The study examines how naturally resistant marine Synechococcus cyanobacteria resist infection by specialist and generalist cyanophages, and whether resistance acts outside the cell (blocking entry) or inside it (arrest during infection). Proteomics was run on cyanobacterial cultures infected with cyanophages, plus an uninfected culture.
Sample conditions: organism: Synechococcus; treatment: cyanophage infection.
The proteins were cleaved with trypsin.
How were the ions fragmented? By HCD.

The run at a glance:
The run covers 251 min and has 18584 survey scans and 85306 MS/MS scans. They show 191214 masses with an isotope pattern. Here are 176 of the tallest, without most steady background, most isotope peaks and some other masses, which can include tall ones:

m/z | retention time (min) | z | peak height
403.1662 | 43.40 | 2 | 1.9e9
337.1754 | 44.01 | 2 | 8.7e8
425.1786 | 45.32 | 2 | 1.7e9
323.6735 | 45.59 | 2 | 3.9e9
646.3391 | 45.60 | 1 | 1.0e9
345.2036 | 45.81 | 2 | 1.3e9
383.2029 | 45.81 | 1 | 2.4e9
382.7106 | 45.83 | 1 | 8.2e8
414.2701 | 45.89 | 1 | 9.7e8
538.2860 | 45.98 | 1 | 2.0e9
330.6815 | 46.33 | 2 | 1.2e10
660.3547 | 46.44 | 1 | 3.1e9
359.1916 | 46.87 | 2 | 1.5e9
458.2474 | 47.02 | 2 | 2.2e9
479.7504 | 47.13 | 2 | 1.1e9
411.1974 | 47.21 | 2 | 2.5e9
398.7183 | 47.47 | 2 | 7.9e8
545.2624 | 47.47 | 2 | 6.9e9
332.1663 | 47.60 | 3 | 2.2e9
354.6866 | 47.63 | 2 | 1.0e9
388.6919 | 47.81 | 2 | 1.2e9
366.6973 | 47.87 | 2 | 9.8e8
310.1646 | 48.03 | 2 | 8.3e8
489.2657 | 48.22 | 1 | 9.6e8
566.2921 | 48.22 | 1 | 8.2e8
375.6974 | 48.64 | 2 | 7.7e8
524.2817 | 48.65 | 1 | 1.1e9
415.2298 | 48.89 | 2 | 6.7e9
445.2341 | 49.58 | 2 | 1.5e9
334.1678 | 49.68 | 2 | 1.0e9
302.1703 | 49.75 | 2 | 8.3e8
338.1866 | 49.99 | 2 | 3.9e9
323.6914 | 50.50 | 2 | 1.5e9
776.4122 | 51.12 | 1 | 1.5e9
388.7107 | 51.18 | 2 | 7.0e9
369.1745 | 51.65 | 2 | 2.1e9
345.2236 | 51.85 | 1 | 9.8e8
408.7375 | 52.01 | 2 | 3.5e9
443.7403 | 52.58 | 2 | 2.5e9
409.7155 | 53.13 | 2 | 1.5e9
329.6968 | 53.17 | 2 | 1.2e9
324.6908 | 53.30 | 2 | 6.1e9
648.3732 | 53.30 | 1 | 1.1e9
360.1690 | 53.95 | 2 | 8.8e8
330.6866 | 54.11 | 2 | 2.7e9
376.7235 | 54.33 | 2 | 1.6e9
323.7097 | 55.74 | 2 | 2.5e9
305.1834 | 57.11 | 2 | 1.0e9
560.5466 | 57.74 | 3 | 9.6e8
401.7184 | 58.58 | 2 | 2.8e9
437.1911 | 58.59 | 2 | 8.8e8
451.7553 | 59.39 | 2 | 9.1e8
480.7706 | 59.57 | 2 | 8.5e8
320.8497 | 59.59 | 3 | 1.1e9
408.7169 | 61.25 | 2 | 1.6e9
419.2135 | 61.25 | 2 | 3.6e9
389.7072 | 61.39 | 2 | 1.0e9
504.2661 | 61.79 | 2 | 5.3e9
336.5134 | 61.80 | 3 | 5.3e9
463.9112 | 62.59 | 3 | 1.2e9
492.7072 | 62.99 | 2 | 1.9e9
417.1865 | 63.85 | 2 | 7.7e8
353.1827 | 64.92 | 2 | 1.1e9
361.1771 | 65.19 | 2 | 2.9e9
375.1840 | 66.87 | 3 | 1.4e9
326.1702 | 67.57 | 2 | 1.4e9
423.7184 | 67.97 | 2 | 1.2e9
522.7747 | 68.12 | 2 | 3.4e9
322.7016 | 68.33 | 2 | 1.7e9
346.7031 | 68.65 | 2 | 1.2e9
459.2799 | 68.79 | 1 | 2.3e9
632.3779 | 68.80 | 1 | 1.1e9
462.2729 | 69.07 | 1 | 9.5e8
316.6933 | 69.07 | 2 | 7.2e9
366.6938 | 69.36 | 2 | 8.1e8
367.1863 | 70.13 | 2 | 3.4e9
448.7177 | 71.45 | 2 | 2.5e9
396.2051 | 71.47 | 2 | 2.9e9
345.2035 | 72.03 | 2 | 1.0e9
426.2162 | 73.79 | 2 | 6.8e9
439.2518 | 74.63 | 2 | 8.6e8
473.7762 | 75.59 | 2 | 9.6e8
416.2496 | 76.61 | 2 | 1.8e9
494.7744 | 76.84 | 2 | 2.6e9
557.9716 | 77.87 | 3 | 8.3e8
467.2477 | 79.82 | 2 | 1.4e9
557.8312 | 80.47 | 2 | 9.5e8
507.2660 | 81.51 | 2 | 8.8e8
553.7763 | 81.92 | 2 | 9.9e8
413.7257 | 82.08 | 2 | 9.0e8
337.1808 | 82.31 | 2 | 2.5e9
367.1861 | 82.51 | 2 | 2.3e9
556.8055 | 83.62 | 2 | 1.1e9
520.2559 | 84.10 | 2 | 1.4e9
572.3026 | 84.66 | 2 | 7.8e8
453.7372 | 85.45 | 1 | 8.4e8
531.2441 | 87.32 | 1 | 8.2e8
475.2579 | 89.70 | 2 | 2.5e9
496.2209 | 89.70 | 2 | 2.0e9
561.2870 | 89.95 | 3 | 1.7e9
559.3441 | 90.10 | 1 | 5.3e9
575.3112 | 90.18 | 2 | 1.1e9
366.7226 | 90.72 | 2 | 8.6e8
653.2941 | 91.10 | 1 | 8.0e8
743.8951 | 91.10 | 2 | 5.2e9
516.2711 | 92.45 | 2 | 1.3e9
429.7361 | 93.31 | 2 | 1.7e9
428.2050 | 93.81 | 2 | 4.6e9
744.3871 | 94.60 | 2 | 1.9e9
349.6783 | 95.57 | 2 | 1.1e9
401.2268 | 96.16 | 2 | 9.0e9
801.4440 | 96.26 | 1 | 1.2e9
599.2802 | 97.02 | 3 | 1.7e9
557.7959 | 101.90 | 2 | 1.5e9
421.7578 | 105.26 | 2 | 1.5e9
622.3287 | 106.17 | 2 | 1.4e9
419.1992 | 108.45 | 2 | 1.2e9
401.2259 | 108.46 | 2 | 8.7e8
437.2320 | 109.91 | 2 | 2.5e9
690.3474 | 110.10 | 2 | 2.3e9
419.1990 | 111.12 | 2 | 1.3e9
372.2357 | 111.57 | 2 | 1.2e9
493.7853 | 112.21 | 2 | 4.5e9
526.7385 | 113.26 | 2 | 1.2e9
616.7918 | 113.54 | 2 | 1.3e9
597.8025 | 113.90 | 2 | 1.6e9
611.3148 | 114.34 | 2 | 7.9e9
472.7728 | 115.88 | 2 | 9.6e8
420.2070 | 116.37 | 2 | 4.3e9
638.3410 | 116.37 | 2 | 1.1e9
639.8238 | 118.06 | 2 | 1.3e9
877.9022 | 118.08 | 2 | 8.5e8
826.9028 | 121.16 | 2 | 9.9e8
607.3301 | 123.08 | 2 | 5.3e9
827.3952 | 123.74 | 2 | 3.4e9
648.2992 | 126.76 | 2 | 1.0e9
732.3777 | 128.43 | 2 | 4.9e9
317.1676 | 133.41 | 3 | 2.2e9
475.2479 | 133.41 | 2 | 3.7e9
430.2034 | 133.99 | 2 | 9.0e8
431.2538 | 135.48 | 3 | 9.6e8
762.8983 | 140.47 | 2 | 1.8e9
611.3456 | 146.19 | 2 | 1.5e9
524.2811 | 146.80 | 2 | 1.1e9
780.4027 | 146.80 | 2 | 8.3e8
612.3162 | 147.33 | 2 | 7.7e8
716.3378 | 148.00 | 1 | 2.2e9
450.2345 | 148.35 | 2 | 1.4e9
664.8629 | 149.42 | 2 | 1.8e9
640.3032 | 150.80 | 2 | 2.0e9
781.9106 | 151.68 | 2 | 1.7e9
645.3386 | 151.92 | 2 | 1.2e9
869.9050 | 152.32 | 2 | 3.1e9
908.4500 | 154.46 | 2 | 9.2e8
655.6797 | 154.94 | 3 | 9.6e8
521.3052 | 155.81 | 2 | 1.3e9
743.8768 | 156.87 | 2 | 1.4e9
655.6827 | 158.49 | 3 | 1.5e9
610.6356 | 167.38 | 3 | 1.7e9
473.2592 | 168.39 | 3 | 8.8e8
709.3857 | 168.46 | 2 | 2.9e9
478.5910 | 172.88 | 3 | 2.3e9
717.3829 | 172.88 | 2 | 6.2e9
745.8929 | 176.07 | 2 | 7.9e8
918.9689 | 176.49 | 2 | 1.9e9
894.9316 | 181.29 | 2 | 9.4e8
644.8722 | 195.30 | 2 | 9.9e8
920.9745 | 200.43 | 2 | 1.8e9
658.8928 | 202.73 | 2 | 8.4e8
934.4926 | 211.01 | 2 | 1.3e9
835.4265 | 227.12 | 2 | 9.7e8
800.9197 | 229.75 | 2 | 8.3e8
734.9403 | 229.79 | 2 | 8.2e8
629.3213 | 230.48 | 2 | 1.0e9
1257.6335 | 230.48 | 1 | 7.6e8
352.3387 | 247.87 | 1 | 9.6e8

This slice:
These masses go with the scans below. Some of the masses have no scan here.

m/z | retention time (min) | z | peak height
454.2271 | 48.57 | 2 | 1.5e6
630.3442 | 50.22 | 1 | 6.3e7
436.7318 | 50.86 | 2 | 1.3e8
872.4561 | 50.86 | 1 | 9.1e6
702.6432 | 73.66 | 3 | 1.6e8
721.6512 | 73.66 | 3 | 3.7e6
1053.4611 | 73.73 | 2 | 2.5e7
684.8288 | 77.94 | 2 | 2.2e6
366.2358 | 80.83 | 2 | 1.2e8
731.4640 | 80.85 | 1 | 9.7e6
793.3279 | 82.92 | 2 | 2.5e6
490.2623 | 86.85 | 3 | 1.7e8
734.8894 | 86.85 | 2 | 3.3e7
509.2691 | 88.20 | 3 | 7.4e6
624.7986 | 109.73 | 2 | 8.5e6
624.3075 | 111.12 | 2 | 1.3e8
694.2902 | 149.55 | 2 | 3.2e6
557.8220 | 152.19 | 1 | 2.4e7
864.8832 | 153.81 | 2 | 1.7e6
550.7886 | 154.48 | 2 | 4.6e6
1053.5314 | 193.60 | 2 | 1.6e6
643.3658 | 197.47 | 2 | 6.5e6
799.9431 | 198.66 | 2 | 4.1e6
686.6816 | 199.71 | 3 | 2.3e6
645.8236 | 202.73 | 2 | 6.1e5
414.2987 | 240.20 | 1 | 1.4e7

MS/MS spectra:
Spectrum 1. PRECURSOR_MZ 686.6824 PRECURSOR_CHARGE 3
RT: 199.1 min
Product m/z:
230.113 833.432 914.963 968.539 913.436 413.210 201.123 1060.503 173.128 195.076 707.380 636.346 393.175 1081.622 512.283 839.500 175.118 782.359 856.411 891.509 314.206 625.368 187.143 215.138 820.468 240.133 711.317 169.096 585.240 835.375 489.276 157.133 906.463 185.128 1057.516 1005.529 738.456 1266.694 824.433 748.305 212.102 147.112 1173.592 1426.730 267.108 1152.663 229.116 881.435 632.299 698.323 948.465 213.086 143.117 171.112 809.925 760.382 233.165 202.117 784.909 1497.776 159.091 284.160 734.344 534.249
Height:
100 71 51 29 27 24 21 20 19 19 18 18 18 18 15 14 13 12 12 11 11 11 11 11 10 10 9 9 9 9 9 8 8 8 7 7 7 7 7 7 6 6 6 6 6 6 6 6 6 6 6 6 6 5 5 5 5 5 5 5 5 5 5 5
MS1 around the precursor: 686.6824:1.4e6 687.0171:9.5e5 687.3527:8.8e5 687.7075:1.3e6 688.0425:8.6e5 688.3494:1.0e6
Ion assignments:
147.112,y1
413.210,y3
512.283,y4
625.368,y5
738.456,y6
839.500,y7
968.539,y8
1081.622,y9
1152.663,y10
1266.694,y11
1426.730,y12
1497.776,y13
784.909,y14^2+
833.432,y15^2+
914.963,y16^2+
230.113,b2
393.175,b3
632.299,b6
824.433,y15-H2O^2+
906.463,y16-NH3^2+
212.102,b2-H2O
213.086,b2-NH3
202.117,a2
157.133,int AI-CO
169.096,int PA
185.128,int AI
187.143,int TL-CO
215.138,int TL
240.133,int PAA
267.108,int HE
585.240,int PAAC(cam)NA
ID: TQYPAAC(cam)NAIETLLVHEK
Confidence: 0.99

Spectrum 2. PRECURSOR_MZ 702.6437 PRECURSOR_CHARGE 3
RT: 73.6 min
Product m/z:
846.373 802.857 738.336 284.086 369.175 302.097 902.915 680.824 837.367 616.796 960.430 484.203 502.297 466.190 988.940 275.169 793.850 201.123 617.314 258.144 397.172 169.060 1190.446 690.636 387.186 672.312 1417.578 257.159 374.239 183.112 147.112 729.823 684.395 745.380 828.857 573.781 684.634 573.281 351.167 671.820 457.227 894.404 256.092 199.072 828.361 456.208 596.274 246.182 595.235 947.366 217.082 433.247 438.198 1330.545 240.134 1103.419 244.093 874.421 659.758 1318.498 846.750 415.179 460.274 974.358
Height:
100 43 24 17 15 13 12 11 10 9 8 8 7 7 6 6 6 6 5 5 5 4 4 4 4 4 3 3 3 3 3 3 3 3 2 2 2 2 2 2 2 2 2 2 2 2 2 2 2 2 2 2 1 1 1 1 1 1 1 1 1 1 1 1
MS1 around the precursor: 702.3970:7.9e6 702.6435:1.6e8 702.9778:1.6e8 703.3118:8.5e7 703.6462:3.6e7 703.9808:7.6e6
Ion assignments:
147.112,y1
275.169,y2
374.239,y3
502.297,y4
745.380,y6
874.421,y7
573.281,y9^2+
616.796,y10^2+
680.824,y11^2+
738.336,y12^2+
802.857,y13^2+
846.373,y14^2+
902.915,y15^2+
960.430,y16^2+
988.940,y17^2+
302.097,b3
415.179,b4
257.159,y2-H2O
258.144,y2-NH3
671.820,y11-H2O^2+
672.312,y11-NH3^2+
729.823,y12-NH3^2+
793.850,y13-H2O^2+
837.367,y14-H2O^2+
894.404,y15-NH3^2+
169.060,b2-H2O
284.086,b3-H2O
397.172,b4-H2O
484.203,b5-H2O
387.186,a4
183.112,int LS-H2O
199.072,int SE-H2O
201.123,int LS
217.082,int SE
244.093,int DQ
573.781,y9^2+ M+1
ID: EGDLSEDQSRDEQDQVQK
Confidence: 0.99

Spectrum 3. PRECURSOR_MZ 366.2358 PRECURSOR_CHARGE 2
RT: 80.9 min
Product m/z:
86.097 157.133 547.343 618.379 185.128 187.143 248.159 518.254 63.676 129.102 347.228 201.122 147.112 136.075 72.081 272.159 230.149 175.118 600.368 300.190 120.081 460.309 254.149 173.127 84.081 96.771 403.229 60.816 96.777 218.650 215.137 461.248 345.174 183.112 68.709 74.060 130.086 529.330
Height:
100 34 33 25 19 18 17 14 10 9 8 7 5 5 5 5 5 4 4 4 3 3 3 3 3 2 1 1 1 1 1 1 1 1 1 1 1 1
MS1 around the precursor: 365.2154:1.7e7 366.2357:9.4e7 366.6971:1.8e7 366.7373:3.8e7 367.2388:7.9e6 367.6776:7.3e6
Ion assignments:
147.112,y1
248.159,y2
347.228,y3
460.309,y4
547.343,y5
618.379,y6
185.128,b2
272.159,b3
129.102,y1-H2O
130.086,y1-NH3
230.149,y2-H2O
529.330,y5-H2O
600.368,y6-H2O
254.149,b3-H2O
157.133,a2
173.127,int SL-CO
183.112,int SL-H2O
201.122,int SL
300.190,int SLV
72.081,immonium V
74.060,immonium T
84.081,immonium K-NH3
86.097,immonium L/I
ID: LASLVTK
Confidence: 0.99

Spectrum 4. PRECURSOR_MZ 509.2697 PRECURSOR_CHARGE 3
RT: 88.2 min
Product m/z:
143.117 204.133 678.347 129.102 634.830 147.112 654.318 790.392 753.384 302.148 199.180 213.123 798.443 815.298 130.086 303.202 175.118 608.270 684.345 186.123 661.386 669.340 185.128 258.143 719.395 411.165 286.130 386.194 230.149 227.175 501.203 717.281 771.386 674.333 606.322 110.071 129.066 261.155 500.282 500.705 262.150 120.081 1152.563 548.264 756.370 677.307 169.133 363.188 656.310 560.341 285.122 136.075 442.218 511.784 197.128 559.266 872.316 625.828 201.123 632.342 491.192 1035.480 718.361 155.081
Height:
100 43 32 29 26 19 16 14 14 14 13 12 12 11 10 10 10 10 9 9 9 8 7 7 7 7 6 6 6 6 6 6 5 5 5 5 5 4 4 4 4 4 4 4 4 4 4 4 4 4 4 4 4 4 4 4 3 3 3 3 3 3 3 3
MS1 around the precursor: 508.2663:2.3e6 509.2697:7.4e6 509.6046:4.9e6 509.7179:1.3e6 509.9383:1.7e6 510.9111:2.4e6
Ion assignments:
147.112,y1
204.133,y2
303.202,y3
560.341,y6
661.386,y7
798.443,y8
606.322,y12^2+
634.830,y13^2+
678.347,y14^2+
258.143,b2
129.102,y1-H2O
130.086,y1-NH3
186.123,y2-H2O
511.784,y10-NH3^2+
625.828,y13-H2O^2+
669.340,y14-H2O^2+
143.117,a1
230.149,a2
201.123,int TV
110.071,immonium H
ID: (cam)-LSGGDQLHTGTVVGK
Confidence: 0.70

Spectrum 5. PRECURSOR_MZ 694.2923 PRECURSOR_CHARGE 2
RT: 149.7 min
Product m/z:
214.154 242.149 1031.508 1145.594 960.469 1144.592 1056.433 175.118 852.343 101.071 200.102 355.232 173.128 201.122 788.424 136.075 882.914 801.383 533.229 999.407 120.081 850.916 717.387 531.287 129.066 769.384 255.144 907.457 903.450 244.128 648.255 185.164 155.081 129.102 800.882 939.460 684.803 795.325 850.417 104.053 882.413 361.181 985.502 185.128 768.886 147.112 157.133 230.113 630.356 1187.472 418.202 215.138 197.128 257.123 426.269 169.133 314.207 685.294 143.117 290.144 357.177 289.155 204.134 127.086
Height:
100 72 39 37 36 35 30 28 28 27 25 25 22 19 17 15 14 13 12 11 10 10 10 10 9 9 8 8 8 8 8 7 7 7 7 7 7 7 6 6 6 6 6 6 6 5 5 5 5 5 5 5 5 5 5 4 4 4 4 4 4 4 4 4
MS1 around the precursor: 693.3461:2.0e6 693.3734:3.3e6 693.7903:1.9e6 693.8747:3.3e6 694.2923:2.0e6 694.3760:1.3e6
Ion assignments:
175.118,y1
290.144,y2
361.181,y3
533.229,y5
648.255,y6
795.325,y7
852.343,y8
999.407,y9
1056.433,y10
1187.472,y11
129.066,b2
200.102,b3
101.071,a2
104.053,immonium M
120.081,immonium F
ID: GAAMGFGFDGDADR isolated at M+1
Confidence: 0.99

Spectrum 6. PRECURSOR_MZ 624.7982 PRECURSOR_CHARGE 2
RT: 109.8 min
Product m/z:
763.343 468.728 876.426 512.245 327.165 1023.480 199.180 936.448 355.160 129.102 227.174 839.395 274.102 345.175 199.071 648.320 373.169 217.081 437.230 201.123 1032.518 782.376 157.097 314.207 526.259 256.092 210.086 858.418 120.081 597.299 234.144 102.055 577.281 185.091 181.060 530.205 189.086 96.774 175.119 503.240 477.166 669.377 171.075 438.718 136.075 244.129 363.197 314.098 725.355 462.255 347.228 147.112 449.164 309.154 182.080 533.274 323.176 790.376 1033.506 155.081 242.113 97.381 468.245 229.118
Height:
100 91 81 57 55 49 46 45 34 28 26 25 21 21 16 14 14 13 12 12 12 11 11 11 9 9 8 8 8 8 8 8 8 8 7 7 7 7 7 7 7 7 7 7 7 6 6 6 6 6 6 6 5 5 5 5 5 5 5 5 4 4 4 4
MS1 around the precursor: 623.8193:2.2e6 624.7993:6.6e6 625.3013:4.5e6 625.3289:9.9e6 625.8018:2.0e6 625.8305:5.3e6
Ion assignments:
147.112,y1
234.144,y2
347.228,y3
462.255,y4
577.281,y5
648.320,y6
763.343,y7
876.426,y8
438.718,y8^2+
1032.518,y10
217.081,b2
274.102,b3
373.169,b4
129.102,y1-H2O
858.418,y8-H2O
199.071,b2-H2O
256.092,b3-H2O
355.160,b4-H2O
468.245,b5-H2O
102.055,a1
189.086,a2
345.175,a4
244.129,int SGV
ID: ESGVIN(deam)ADDLSK
Confidence: 0.99

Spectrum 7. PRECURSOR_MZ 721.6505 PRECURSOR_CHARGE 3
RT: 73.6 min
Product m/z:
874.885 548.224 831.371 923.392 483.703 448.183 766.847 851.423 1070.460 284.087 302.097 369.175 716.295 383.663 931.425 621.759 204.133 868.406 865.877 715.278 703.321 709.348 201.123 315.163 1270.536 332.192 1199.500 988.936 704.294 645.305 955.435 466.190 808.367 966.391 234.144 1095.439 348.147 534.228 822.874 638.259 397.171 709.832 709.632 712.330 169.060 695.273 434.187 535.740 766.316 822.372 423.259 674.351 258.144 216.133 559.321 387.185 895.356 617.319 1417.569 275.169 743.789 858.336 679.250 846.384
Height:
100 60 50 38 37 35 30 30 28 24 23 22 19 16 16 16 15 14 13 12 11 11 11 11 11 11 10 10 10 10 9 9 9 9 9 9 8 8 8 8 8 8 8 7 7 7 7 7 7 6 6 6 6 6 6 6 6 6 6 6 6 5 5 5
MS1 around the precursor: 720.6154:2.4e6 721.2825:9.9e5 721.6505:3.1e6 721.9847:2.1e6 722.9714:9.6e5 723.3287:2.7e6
Ion assignments: nothing assigned
ID: no confident match

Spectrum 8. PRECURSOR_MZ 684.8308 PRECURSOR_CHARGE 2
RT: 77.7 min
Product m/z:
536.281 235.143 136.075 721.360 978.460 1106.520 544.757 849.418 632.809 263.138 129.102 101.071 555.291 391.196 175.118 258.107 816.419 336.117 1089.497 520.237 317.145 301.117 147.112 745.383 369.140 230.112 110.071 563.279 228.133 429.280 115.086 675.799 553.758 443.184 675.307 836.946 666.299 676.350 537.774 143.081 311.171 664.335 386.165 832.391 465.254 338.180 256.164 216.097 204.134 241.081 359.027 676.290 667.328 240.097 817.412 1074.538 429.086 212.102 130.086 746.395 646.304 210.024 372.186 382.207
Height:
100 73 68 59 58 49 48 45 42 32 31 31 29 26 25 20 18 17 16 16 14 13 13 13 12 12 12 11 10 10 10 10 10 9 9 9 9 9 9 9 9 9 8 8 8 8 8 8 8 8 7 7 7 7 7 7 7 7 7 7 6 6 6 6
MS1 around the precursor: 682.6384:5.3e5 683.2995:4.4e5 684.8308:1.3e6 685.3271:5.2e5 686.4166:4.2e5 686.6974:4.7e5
Ion assignments:
175.118,y1
338.180,y2
536.281,y4
664.335,y5
721.360,y6
849.418,y7
978.460,y8
1106.520,y9
553.758,y9^2+
263.138,b2
391.196,b3
520.237,b4
832.391,y7-NH3
1089.497,y9-NH3
544.757,y9-H2O^2+
235.143,a2
228.133,int VQ
230.112,int QE-CO
240.097,int QE-H2O
258.107,int QE
386.165,int QEQ
443.184,int QEQG
101.071,immonium Q
136.075,immonium Y
ID: YVQEQGQPTYR
Confidence: 0.99

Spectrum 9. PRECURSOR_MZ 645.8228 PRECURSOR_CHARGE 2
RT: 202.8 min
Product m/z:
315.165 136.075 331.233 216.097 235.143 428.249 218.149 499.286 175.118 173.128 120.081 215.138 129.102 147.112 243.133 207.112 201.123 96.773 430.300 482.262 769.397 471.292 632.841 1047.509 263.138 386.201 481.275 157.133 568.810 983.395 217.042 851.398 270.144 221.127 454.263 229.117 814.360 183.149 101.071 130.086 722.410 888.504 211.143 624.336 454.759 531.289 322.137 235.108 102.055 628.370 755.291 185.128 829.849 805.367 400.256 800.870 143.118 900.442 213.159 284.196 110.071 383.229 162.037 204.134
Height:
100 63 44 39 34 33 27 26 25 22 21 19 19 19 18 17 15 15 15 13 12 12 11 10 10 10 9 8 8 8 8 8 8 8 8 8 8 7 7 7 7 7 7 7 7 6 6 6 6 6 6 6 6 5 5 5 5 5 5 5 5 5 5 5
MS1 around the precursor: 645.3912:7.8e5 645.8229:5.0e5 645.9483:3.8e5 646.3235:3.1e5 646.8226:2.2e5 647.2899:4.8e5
Ion assignments:
175.118,y1
769.397,y6
900.442,y7
1047.509,y8
243.133,b2
215.138,a2
101.071,immonium Q
102.055,immonium E
120.081,immonium F
136.075,immonium Y
ID: LEFMGFVQYR isolated at M+1
Confidence: 0.65

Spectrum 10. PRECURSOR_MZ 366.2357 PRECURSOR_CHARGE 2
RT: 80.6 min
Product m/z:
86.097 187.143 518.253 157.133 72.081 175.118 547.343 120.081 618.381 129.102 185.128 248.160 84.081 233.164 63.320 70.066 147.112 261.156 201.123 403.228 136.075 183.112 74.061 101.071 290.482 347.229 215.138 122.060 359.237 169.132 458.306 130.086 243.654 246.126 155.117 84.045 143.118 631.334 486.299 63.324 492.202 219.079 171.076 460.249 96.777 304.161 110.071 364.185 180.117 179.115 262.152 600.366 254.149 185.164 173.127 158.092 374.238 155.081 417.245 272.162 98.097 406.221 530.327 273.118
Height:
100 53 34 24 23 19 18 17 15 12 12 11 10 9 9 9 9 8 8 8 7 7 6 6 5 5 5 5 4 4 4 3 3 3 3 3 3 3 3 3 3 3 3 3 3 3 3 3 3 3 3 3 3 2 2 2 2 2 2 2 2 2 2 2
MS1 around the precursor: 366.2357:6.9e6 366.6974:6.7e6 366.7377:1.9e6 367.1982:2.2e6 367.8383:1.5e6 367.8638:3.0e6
The same precursor as scan 3 and at about the same time. Shared peaks include scan 3's b2, b3, y1, y2, y3, y5 and y6.
Ion assignments:
147.112,y1
248.160,y2
347.229,y3
547.343,y5
618.381,y6
185.128,b2
272.162,b3
129.102,y1-H2O
130.086,y1-NH3
600.366,y6-H2O
254.149,b3-H2O
157.133,a2
173.127,int SL-CO
183.112,int SL-H2O
201.123,int SL
72.081,immonium V
74.061,immonium T
84.081,immonium K-NH3
86.097,immonium L/I
ID: LASLVTK
Confidence: 0.98

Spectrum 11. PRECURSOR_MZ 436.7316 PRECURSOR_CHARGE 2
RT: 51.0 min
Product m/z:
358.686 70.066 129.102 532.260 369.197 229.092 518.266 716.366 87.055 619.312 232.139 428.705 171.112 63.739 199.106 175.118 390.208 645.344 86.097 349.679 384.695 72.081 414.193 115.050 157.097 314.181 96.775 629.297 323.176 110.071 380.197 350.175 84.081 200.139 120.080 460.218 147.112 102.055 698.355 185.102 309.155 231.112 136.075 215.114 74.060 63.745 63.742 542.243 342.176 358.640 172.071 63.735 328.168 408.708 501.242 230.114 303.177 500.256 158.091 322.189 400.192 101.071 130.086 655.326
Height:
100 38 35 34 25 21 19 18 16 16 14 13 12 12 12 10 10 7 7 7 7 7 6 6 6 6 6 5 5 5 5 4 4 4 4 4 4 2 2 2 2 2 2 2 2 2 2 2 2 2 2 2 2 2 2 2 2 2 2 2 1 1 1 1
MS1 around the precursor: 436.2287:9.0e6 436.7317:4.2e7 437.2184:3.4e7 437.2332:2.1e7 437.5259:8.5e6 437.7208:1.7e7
Ion assignments:
175.118,y1
232.139,y2
303.177,y3
390.208,y4
518.266,y5
619.312,y6
716.366,y7
358.686,y7^2+
157.097,b2
158.091,y1-NH3
215.114,y2-NH3
500.256,y5-H2O
501.242,y5-NH3
349.679,y7-H2O^2+
350.175,y7-NH3^2+
129.102,a2
171.112,int PT-CO
199.106,int PT
230.114,int TQ
70.066,immonium P
72.081,immonium V
74.060,immonium T
101.071,immonium Q
ID: GVPTQSAGR
Confidence: 0.99

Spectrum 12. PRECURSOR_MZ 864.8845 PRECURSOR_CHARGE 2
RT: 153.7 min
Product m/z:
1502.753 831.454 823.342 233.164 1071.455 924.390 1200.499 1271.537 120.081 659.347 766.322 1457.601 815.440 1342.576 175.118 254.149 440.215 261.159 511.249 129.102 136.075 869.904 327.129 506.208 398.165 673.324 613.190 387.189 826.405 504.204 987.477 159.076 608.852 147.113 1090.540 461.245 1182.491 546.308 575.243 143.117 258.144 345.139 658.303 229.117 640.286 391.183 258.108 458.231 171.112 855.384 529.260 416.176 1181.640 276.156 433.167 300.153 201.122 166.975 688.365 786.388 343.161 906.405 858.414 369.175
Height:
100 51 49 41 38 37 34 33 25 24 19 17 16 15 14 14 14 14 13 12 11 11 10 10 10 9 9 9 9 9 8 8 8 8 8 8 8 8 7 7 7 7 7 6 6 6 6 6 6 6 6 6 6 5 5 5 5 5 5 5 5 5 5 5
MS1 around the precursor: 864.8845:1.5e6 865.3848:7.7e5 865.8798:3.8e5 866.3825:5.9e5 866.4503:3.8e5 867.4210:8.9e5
Ion assignments:
147.113,y1
276.156,y2
391.183,y3
506.208,y4
766.322,y6
823.342,y7
924.390,y8
1071.455,y9
1200.499,y10
1271.537,y11
1342.576,y12
1457.601,y13
159.076,b2
387.189,b4
529.260,b6
658.303,b7
129.102,y1-H2O
258.144,y2-H2O
1182.491,y10-H2O
254.149,b3-H2O
369.175,b4-H2O
440.215,b5-H2O
511.249,b6-H2O
640.286,b7-H2O
201.122,int ID-CO
229.117,int ID
258.108,int DAA
300.153,int IDA
433.167,int GPYD
120.081,immonium F
136.075,immonium Y
ID: GTIDAAEFTGPYDDEK
Confidence: 0.99

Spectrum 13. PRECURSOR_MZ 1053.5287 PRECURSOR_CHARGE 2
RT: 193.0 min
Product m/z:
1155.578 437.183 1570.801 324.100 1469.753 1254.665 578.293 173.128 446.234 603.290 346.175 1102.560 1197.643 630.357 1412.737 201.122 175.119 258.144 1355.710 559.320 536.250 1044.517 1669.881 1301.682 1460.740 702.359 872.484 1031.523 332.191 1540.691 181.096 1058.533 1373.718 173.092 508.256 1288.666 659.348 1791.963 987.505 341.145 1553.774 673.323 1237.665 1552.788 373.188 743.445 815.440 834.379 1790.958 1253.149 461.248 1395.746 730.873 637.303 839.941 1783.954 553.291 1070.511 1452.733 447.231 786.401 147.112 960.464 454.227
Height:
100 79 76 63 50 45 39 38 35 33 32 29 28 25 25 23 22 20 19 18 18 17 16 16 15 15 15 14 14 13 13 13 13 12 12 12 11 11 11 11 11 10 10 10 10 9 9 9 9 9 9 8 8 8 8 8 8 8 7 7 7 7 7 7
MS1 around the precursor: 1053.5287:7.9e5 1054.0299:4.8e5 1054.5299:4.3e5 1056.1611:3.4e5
Ion assignments:
147.112,y1
332.191,y3
446.234,y4
559.320,y5
630.357,y6
743.445,y7
872.484,y8
987.505,y9
1197.643,y11
1254.665,y12
1355.710,y13
1412.737,y14
1469.753,y15
1570.801,y16
1669.881,y17
324.100,b2
437.183,b3
536.250,b4
637.303,b5
258.144,y2-NH3
1452.733,y15-NH3
1552.788,y16-H2O
1553.774,y16-NH3
834.379,b8-H2O
508.256,a4
1044.517,prec-H2O^2+
173.128,int VT-CO
201.122,int VT
373.188,int C(cam)LV
ID: YC(cam)LVTGGTGPLDELAINGQK
Confidence: 0.99

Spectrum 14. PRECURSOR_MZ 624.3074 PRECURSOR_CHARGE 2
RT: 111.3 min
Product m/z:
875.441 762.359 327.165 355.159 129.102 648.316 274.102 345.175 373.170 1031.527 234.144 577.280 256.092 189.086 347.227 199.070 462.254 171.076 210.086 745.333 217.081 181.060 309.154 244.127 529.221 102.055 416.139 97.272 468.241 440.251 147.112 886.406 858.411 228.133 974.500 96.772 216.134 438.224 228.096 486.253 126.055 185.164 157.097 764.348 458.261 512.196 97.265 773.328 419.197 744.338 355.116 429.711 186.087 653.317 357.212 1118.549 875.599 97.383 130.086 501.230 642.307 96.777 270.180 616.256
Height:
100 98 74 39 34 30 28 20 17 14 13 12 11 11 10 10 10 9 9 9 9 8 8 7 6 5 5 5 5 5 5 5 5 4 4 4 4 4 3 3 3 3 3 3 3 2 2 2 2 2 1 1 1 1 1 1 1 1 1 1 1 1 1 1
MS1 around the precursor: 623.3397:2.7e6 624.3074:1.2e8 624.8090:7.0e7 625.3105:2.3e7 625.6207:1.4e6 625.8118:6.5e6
Relative to scan 6, this peptide measures about 0.98 Da lighter. The peaks in common include that scan's b3, b4, y1, y2, y3, y4, y5 and y6. Moved by the same mass, divided by the ion's charge: scan 6's y7 to 762.359, y8 to 875.441, y8^2+ to 438.224, y10 to 1031.527.
Ion assignments:
147.112,y1
234.144,y2
347.227,y3
462.254,y4
577.280,y5
648.316,y6
762.359,y7
875.441,y8
438.224,y8^2+
1031.527,y10
217.081,b2
274.102,b3
373.170,b4
486.253,b5
129.102,y1-H2O
130.086,y1-NH3
216.134,y2-H2O
745.333,y7-NH3
858.411,y8-NH3
429.711,y8-NH3^2+
199.070,b2-H2O
256.092,b3-H2O
355.159,b4-H2O
468.241,b5-H2O
653.317,b7-H2O
102.055,a1
189.086,a2
345.175,a4
458.261,a5
157.097,int GV
186.087,int NA
228.133,int IN
244.127,int SGV
270.180,int GVI
357.212,int SGVI
416.139,int NADD
ID: ESGVINADDLSK
Confidence: 0.99

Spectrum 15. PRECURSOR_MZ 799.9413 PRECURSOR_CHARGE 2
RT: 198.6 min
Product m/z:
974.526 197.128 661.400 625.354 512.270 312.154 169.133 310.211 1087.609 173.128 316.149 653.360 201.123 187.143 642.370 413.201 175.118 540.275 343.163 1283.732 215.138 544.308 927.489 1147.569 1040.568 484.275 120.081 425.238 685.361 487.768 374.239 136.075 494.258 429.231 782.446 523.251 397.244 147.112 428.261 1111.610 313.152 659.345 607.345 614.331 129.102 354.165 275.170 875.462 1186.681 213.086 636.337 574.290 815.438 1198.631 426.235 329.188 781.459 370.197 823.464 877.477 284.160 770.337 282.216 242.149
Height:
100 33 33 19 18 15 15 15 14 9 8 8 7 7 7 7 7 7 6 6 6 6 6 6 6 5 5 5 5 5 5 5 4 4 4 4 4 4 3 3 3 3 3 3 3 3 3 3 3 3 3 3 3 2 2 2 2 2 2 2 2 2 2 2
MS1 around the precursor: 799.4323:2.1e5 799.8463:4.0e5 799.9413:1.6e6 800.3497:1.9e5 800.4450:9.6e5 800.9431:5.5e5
Ion assignments:
175.118,y1
661.400,y5
877.477,y7
974.526,y8
487.768,y8^2+
1087.609,y9
544.308,y9^2+
1186.681,y10
1283.732,y11
642.370,y11^2+
201.123,b2
316.149,b3
413.201,b4
512.270,b5
625.354,b6
494.258,b5-H2O
607.345,b6-H2O
173.128,a2
484.275,a5
169.133,int PV-CO
197.128,int PV
213.086,int DP
310.211,int PVI
312.154,int DPV
425.238,int LDPV
136.075,immonium Y
ID: SLDPVIPTDPLIYR
Confidence: 0.99

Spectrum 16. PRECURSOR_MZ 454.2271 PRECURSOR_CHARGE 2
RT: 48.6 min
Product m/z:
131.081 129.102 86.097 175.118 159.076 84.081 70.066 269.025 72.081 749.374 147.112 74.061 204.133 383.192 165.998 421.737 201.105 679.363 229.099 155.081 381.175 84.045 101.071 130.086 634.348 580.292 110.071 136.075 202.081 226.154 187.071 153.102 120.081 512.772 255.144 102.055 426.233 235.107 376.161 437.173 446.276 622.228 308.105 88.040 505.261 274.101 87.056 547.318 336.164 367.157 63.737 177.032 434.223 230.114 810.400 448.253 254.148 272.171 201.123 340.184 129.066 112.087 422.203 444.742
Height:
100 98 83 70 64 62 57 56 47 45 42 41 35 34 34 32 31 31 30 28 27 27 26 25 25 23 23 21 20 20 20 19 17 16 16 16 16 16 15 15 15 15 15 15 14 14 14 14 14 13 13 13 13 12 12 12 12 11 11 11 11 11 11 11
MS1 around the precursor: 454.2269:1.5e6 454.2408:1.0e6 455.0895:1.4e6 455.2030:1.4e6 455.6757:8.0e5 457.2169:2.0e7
Ion assignments:
175.118,y1
446.276,y4
547.318,y5
634.348,y6
749.374,y7
159.076,b2
274.101,b3
131.081,a2
72.081,immonium V
74.061,immonium T
88.040,immonium D
112.087,immonium R-NH3
ID: SADSTTAVR
Confidence: 0.99

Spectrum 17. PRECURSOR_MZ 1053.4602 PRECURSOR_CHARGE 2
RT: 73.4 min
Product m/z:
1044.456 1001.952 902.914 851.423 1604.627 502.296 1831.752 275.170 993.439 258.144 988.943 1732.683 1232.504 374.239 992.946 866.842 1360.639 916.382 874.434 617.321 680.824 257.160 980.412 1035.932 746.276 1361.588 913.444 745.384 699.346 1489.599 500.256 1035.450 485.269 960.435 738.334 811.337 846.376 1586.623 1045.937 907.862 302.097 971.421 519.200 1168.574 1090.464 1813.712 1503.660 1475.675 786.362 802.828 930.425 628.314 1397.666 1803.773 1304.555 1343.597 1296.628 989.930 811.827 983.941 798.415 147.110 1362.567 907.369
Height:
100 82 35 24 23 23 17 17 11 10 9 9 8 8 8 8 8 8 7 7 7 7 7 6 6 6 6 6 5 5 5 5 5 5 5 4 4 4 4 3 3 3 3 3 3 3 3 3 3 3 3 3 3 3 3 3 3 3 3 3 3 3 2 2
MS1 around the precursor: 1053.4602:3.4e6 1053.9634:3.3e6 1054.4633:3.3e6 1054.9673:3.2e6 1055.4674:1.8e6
Same neutral mass as scan 2, in a different charge state and at about the same time. Shared peaks include that scan's y6, y7, y11^2+, y12^2+, y14^2+, y15^2+, y16^2+ and y17^2+.
Ion assignments:
147.110,y1
275.170,y2
374.239,y3
502.296,y4
617.321,y5
745.384,y6
874.434,y7
1360.639,y11
680.824,y11^2+
1475.675,y12
738.334,y12^2+
846.376,y14^2+
902.914,y15^2+
960.435,y16^2+
988.943,y17^2+
302.097,b3
746.276,b7
1232.504,b11
1489.599,b13
1604.627,b14
802.828,b14^2+
1732.683,b15
866.842,b15^2+
1831.752,b16
916.382,b16^2+
980.412,b17^2+
257.160,y2-H2O
258.144,y2-NH3
485.269,y4-NH3
1343.597,y11-NH3
1586.623,b14-H2O
1813.712,b16-H2O
907.369,b16-H2O^2+
907.862,b16-NH3^2+
971.421,b17-H2O^2+
1044.456,prec-H2O^2+
ID: EGDLSEDQSRDEQDQVQK
Confidence: 0.99

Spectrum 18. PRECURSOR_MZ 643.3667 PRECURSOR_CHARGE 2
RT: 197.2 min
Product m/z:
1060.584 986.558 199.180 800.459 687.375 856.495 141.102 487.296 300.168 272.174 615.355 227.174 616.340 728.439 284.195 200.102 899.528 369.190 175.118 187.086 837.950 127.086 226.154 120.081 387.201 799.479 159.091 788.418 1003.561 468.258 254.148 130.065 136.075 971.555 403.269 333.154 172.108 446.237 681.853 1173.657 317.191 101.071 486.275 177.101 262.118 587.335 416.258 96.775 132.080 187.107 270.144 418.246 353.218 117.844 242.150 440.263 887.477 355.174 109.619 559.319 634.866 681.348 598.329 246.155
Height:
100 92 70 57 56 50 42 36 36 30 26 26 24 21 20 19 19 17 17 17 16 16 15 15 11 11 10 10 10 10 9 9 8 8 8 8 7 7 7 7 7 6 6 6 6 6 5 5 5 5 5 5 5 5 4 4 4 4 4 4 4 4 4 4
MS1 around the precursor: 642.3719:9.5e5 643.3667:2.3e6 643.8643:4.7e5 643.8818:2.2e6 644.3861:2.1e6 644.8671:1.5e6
Ion assignments:
175.118,y1
416.258,y3
487.296,y4
616.340,y5
687.375,y6
800.459,y7
899.528,y8
986.558,y9
300.168,b2
387.201,b3
598.329,y5-H2O
369.190,b3-H2O
468.258,b4-H2O
272.174,a2
284.195,int VLA
101.071,immonium Q
159.091,immonium W
ID: LWSVLAEAQLR
Confidence: 0.99

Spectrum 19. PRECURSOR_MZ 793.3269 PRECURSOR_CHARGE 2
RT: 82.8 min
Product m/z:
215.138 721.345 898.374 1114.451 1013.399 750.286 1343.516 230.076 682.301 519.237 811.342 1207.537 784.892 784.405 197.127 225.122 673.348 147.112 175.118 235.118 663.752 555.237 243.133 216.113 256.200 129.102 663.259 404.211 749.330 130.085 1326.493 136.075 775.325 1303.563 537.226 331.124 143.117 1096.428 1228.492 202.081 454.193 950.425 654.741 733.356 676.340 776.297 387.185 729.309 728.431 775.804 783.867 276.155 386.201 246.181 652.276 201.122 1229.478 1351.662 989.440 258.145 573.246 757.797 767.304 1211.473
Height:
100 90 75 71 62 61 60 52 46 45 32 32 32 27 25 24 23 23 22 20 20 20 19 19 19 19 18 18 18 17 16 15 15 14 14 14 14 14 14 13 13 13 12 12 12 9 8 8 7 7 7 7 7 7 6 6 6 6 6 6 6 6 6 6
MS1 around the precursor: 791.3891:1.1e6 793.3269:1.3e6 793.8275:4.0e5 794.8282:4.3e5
Ion assignments:
147.112,y1
276.155,y2
404.211,y3
519.237,y4
682.301,y5
811.342,y6
898.374,y7
1013.399,y8
1114.451,y9
1228.492,y10
1343.516,y11
243.133,b2
573.246,b5
129.102,y1-H2O
130.085,y1-NH3
258.145,y2-H2O
386.201,y3-H2O
387.185,y3-NH3
1096.428,y9-H2O
1211.473,y10-NH3
1326.493,y11-NH3
663.259,y11-H2O^2+
663.752,y11-NH3^2+
225.122,b2-H2O
454.193,b4-H2O
555.237,b5-H2O
215.138,a2
202.081,int DN-CO
230.076,int DN
331.124,int DNT
136.075,immonium Y
ID: ELDNTDSEYDQEK
Confidence: 0.99

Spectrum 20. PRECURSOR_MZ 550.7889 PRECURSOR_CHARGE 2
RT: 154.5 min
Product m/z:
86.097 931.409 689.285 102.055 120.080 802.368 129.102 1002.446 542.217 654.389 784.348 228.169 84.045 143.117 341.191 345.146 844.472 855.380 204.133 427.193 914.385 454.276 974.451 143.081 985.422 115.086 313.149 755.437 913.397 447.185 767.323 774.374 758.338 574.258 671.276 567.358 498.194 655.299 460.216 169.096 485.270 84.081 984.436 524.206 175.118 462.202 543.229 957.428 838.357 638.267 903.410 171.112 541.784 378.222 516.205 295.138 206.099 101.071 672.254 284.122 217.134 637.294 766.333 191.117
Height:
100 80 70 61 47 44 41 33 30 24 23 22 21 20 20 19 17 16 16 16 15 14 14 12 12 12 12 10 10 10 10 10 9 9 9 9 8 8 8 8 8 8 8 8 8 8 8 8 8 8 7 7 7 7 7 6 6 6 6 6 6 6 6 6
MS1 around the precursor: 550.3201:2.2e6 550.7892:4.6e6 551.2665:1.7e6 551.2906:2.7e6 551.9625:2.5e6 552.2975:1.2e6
Ion assignments:
204.133,y2
341.191,y3
454.276,y4
567.358,y5
654.389,y6
755.437,y7
378.222,y7^2+
447.185,b4
129.102,y1-H2O
516.205,b5-H2O
84.045,a1
541.784,prec-H2O^2+
84.081,immonium K-NH3
86.097,immonium L/I
101.071,immonium Q
120.080,immonium F
ID: (pyro)-QSFTSIIHGK
Confidence: 0.99

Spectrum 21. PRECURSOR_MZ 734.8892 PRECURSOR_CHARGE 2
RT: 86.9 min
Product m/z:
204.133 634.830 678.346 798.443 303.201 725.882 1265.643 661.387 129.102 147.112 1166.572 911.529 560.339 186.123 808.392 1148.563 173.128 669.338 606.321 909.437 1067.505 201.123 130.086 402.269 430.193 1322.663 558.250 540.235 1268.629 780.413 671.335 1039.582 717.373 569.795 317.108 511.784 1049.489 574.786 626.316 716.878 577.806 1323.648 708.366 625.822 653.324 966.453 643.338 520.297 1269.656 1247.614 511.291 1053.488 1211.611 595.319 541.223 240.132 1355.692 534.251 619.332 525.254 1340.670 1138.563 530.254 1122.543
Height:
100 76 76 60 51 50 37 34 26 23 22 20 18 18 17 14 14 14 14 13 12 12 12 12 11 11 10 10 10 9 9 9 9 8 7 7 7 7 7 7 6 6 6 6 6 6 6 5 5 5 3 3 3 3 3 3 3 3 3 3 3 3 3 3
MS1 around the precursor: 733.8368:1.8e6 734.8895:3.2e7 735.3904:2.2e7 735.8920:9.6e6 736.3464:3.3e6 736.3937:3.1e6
Ion assignments:
147.112,y1
204.133,y2
303.201,y3
402.269,y4
560.339,y6
661.387,y7
798.443,y8
911.529,y9
1039.582,y10
520.297,y10^2+
577.806,y11^2+
606.321,y12^2+
634.830,y13^2+
1355.692,y14
678.346,y14^2+
201.123,b2
430.193,b5
558.250,b6
671.335,b7
808.392,b8
909.437,b9
966.453,b10
1067.505,b11
534.251,b11^2+
1166.572,b12
1265.643,b13
1322.663,b14
129.102,y1-H2O
130.086,y1-NH3
186.123,y2-H2O
511.291,y10-H2O^2+
511.784,y10-NH3^2+
625.822,y13-H2O^2+
626.316,y13-NH3^2+
669.338,y14-H2O^2+
240.132,b3-H2O
540.235,b6-H2O
541.223,b6-NH3
653.324,b7-H2O
1049.489,b11-H2O
525.254,b11-H2O^2+
1148.563,b12-H2O
574.786,b12-H2O^2+
173.128,a2
530.254,a6
643.338,a7
725.882,prec-H2O^2+
317.108,int SGGD
ID: LSGGDQLHTGTVVGK
Confidence: 0.99

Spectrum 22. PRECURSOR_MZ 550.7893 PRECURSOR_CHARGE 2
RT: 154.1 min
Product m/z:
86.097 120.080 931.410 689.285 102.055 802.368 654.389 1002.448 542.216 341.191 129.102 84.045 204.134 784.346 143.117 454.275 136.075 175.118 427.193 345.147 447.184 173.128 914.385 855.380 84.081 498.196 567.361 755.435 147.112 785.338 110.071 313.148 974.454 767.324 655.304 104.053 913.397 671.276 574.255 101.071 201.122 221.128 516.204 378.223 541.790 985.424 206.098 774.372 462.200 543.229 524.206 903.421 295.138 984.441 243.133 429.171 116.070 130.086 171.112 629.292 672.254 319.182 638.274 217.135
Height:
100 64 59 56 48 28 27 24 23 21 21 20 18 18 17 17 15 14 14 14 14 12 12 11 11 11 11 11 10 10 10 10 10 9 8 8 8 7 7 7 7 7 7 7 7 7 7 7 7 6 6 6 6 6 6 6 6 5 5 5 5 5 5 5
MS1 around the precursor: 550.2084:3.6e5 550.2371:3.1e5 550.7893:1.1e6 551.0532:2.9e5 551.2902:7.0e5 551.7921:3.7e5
The same precursor as scan 20 and at about the same time. Recurring here: scan 20's b4, y2, y3, y4, y5, y6, y7 and y7^2+.
Ion assignments:
147.112,y1
204.134,y2
341.191,y3
454.275,y4
567.361,y5
654.389,y6
755.435,y7
378.223,y7^2+
447.184,b4
129.102,y1-H2O
130.086,y1-NH3
319.182,y6-NH3^2+
429.171,b4-H2O
516.204,b5-H2O
629.292,b6-H2O
84.045,a1
84.081,immonium K-NH3
86.097,immonium L/I
101.071,immonium Q
110.071,immonium H
120.080,immonium F
ID: (pyro)-QSFTSIIHGK
Confidence: 0.99

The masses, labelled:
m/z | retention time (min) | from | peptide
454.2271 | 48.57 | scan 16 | SADSTTAVR
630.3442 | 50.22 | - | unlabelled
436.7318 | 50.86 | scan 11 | GVPTQSAGR
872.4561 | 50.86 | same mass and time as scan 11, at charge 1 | GVPTQSAGR
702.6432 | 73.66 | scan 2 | EGDLSEDQSRDEQDQVQK
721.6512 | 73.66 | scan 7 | unlabelled
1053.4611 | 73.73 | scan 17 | EGDLSEDQSRDEQDQVQK
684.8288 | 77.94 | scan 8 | YVQEQGQPTYR
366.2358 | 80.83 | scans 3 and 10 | LASLVTK
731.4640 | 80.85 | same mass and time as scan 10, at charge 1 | LASLVTK
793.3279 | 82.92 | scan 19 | ELDNTDSEYDQEK
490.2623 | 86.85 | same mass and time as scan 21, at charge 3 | LSGGDQLHTGTVVGK
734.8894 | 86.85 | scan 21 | LSGGDQLHTGTVVGK
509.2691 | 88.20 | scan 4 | (cam)-LSGGDQLHTGTVVGK (uncertain)
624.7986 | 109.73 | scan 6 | ESGVIN(deam)ADDLSK
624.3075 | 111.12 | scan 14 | ESGVINADDLSK
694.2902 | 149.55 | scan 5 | GAAMGFGFDGDADR isolated at M+1
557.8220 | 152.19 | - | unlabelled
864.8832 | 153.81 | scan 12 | GTIDAAEFTGPYDDEK
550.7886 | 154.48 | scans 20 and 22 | (pyro)-QSFTSIIHGK
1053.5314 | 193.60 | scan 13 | YC(cam)LVTGGTGPLDELAINGQK
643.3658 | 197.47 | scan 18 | LWSVLAEAQLR
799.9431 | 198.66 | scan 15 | SLDPVIPTDPLIYR
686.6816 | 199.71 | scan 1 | TQYPAAC(cam)NAIETLLVHEK
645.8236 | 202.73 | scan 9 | LEFMGFVQYR isolated at M+1 (uncertain)
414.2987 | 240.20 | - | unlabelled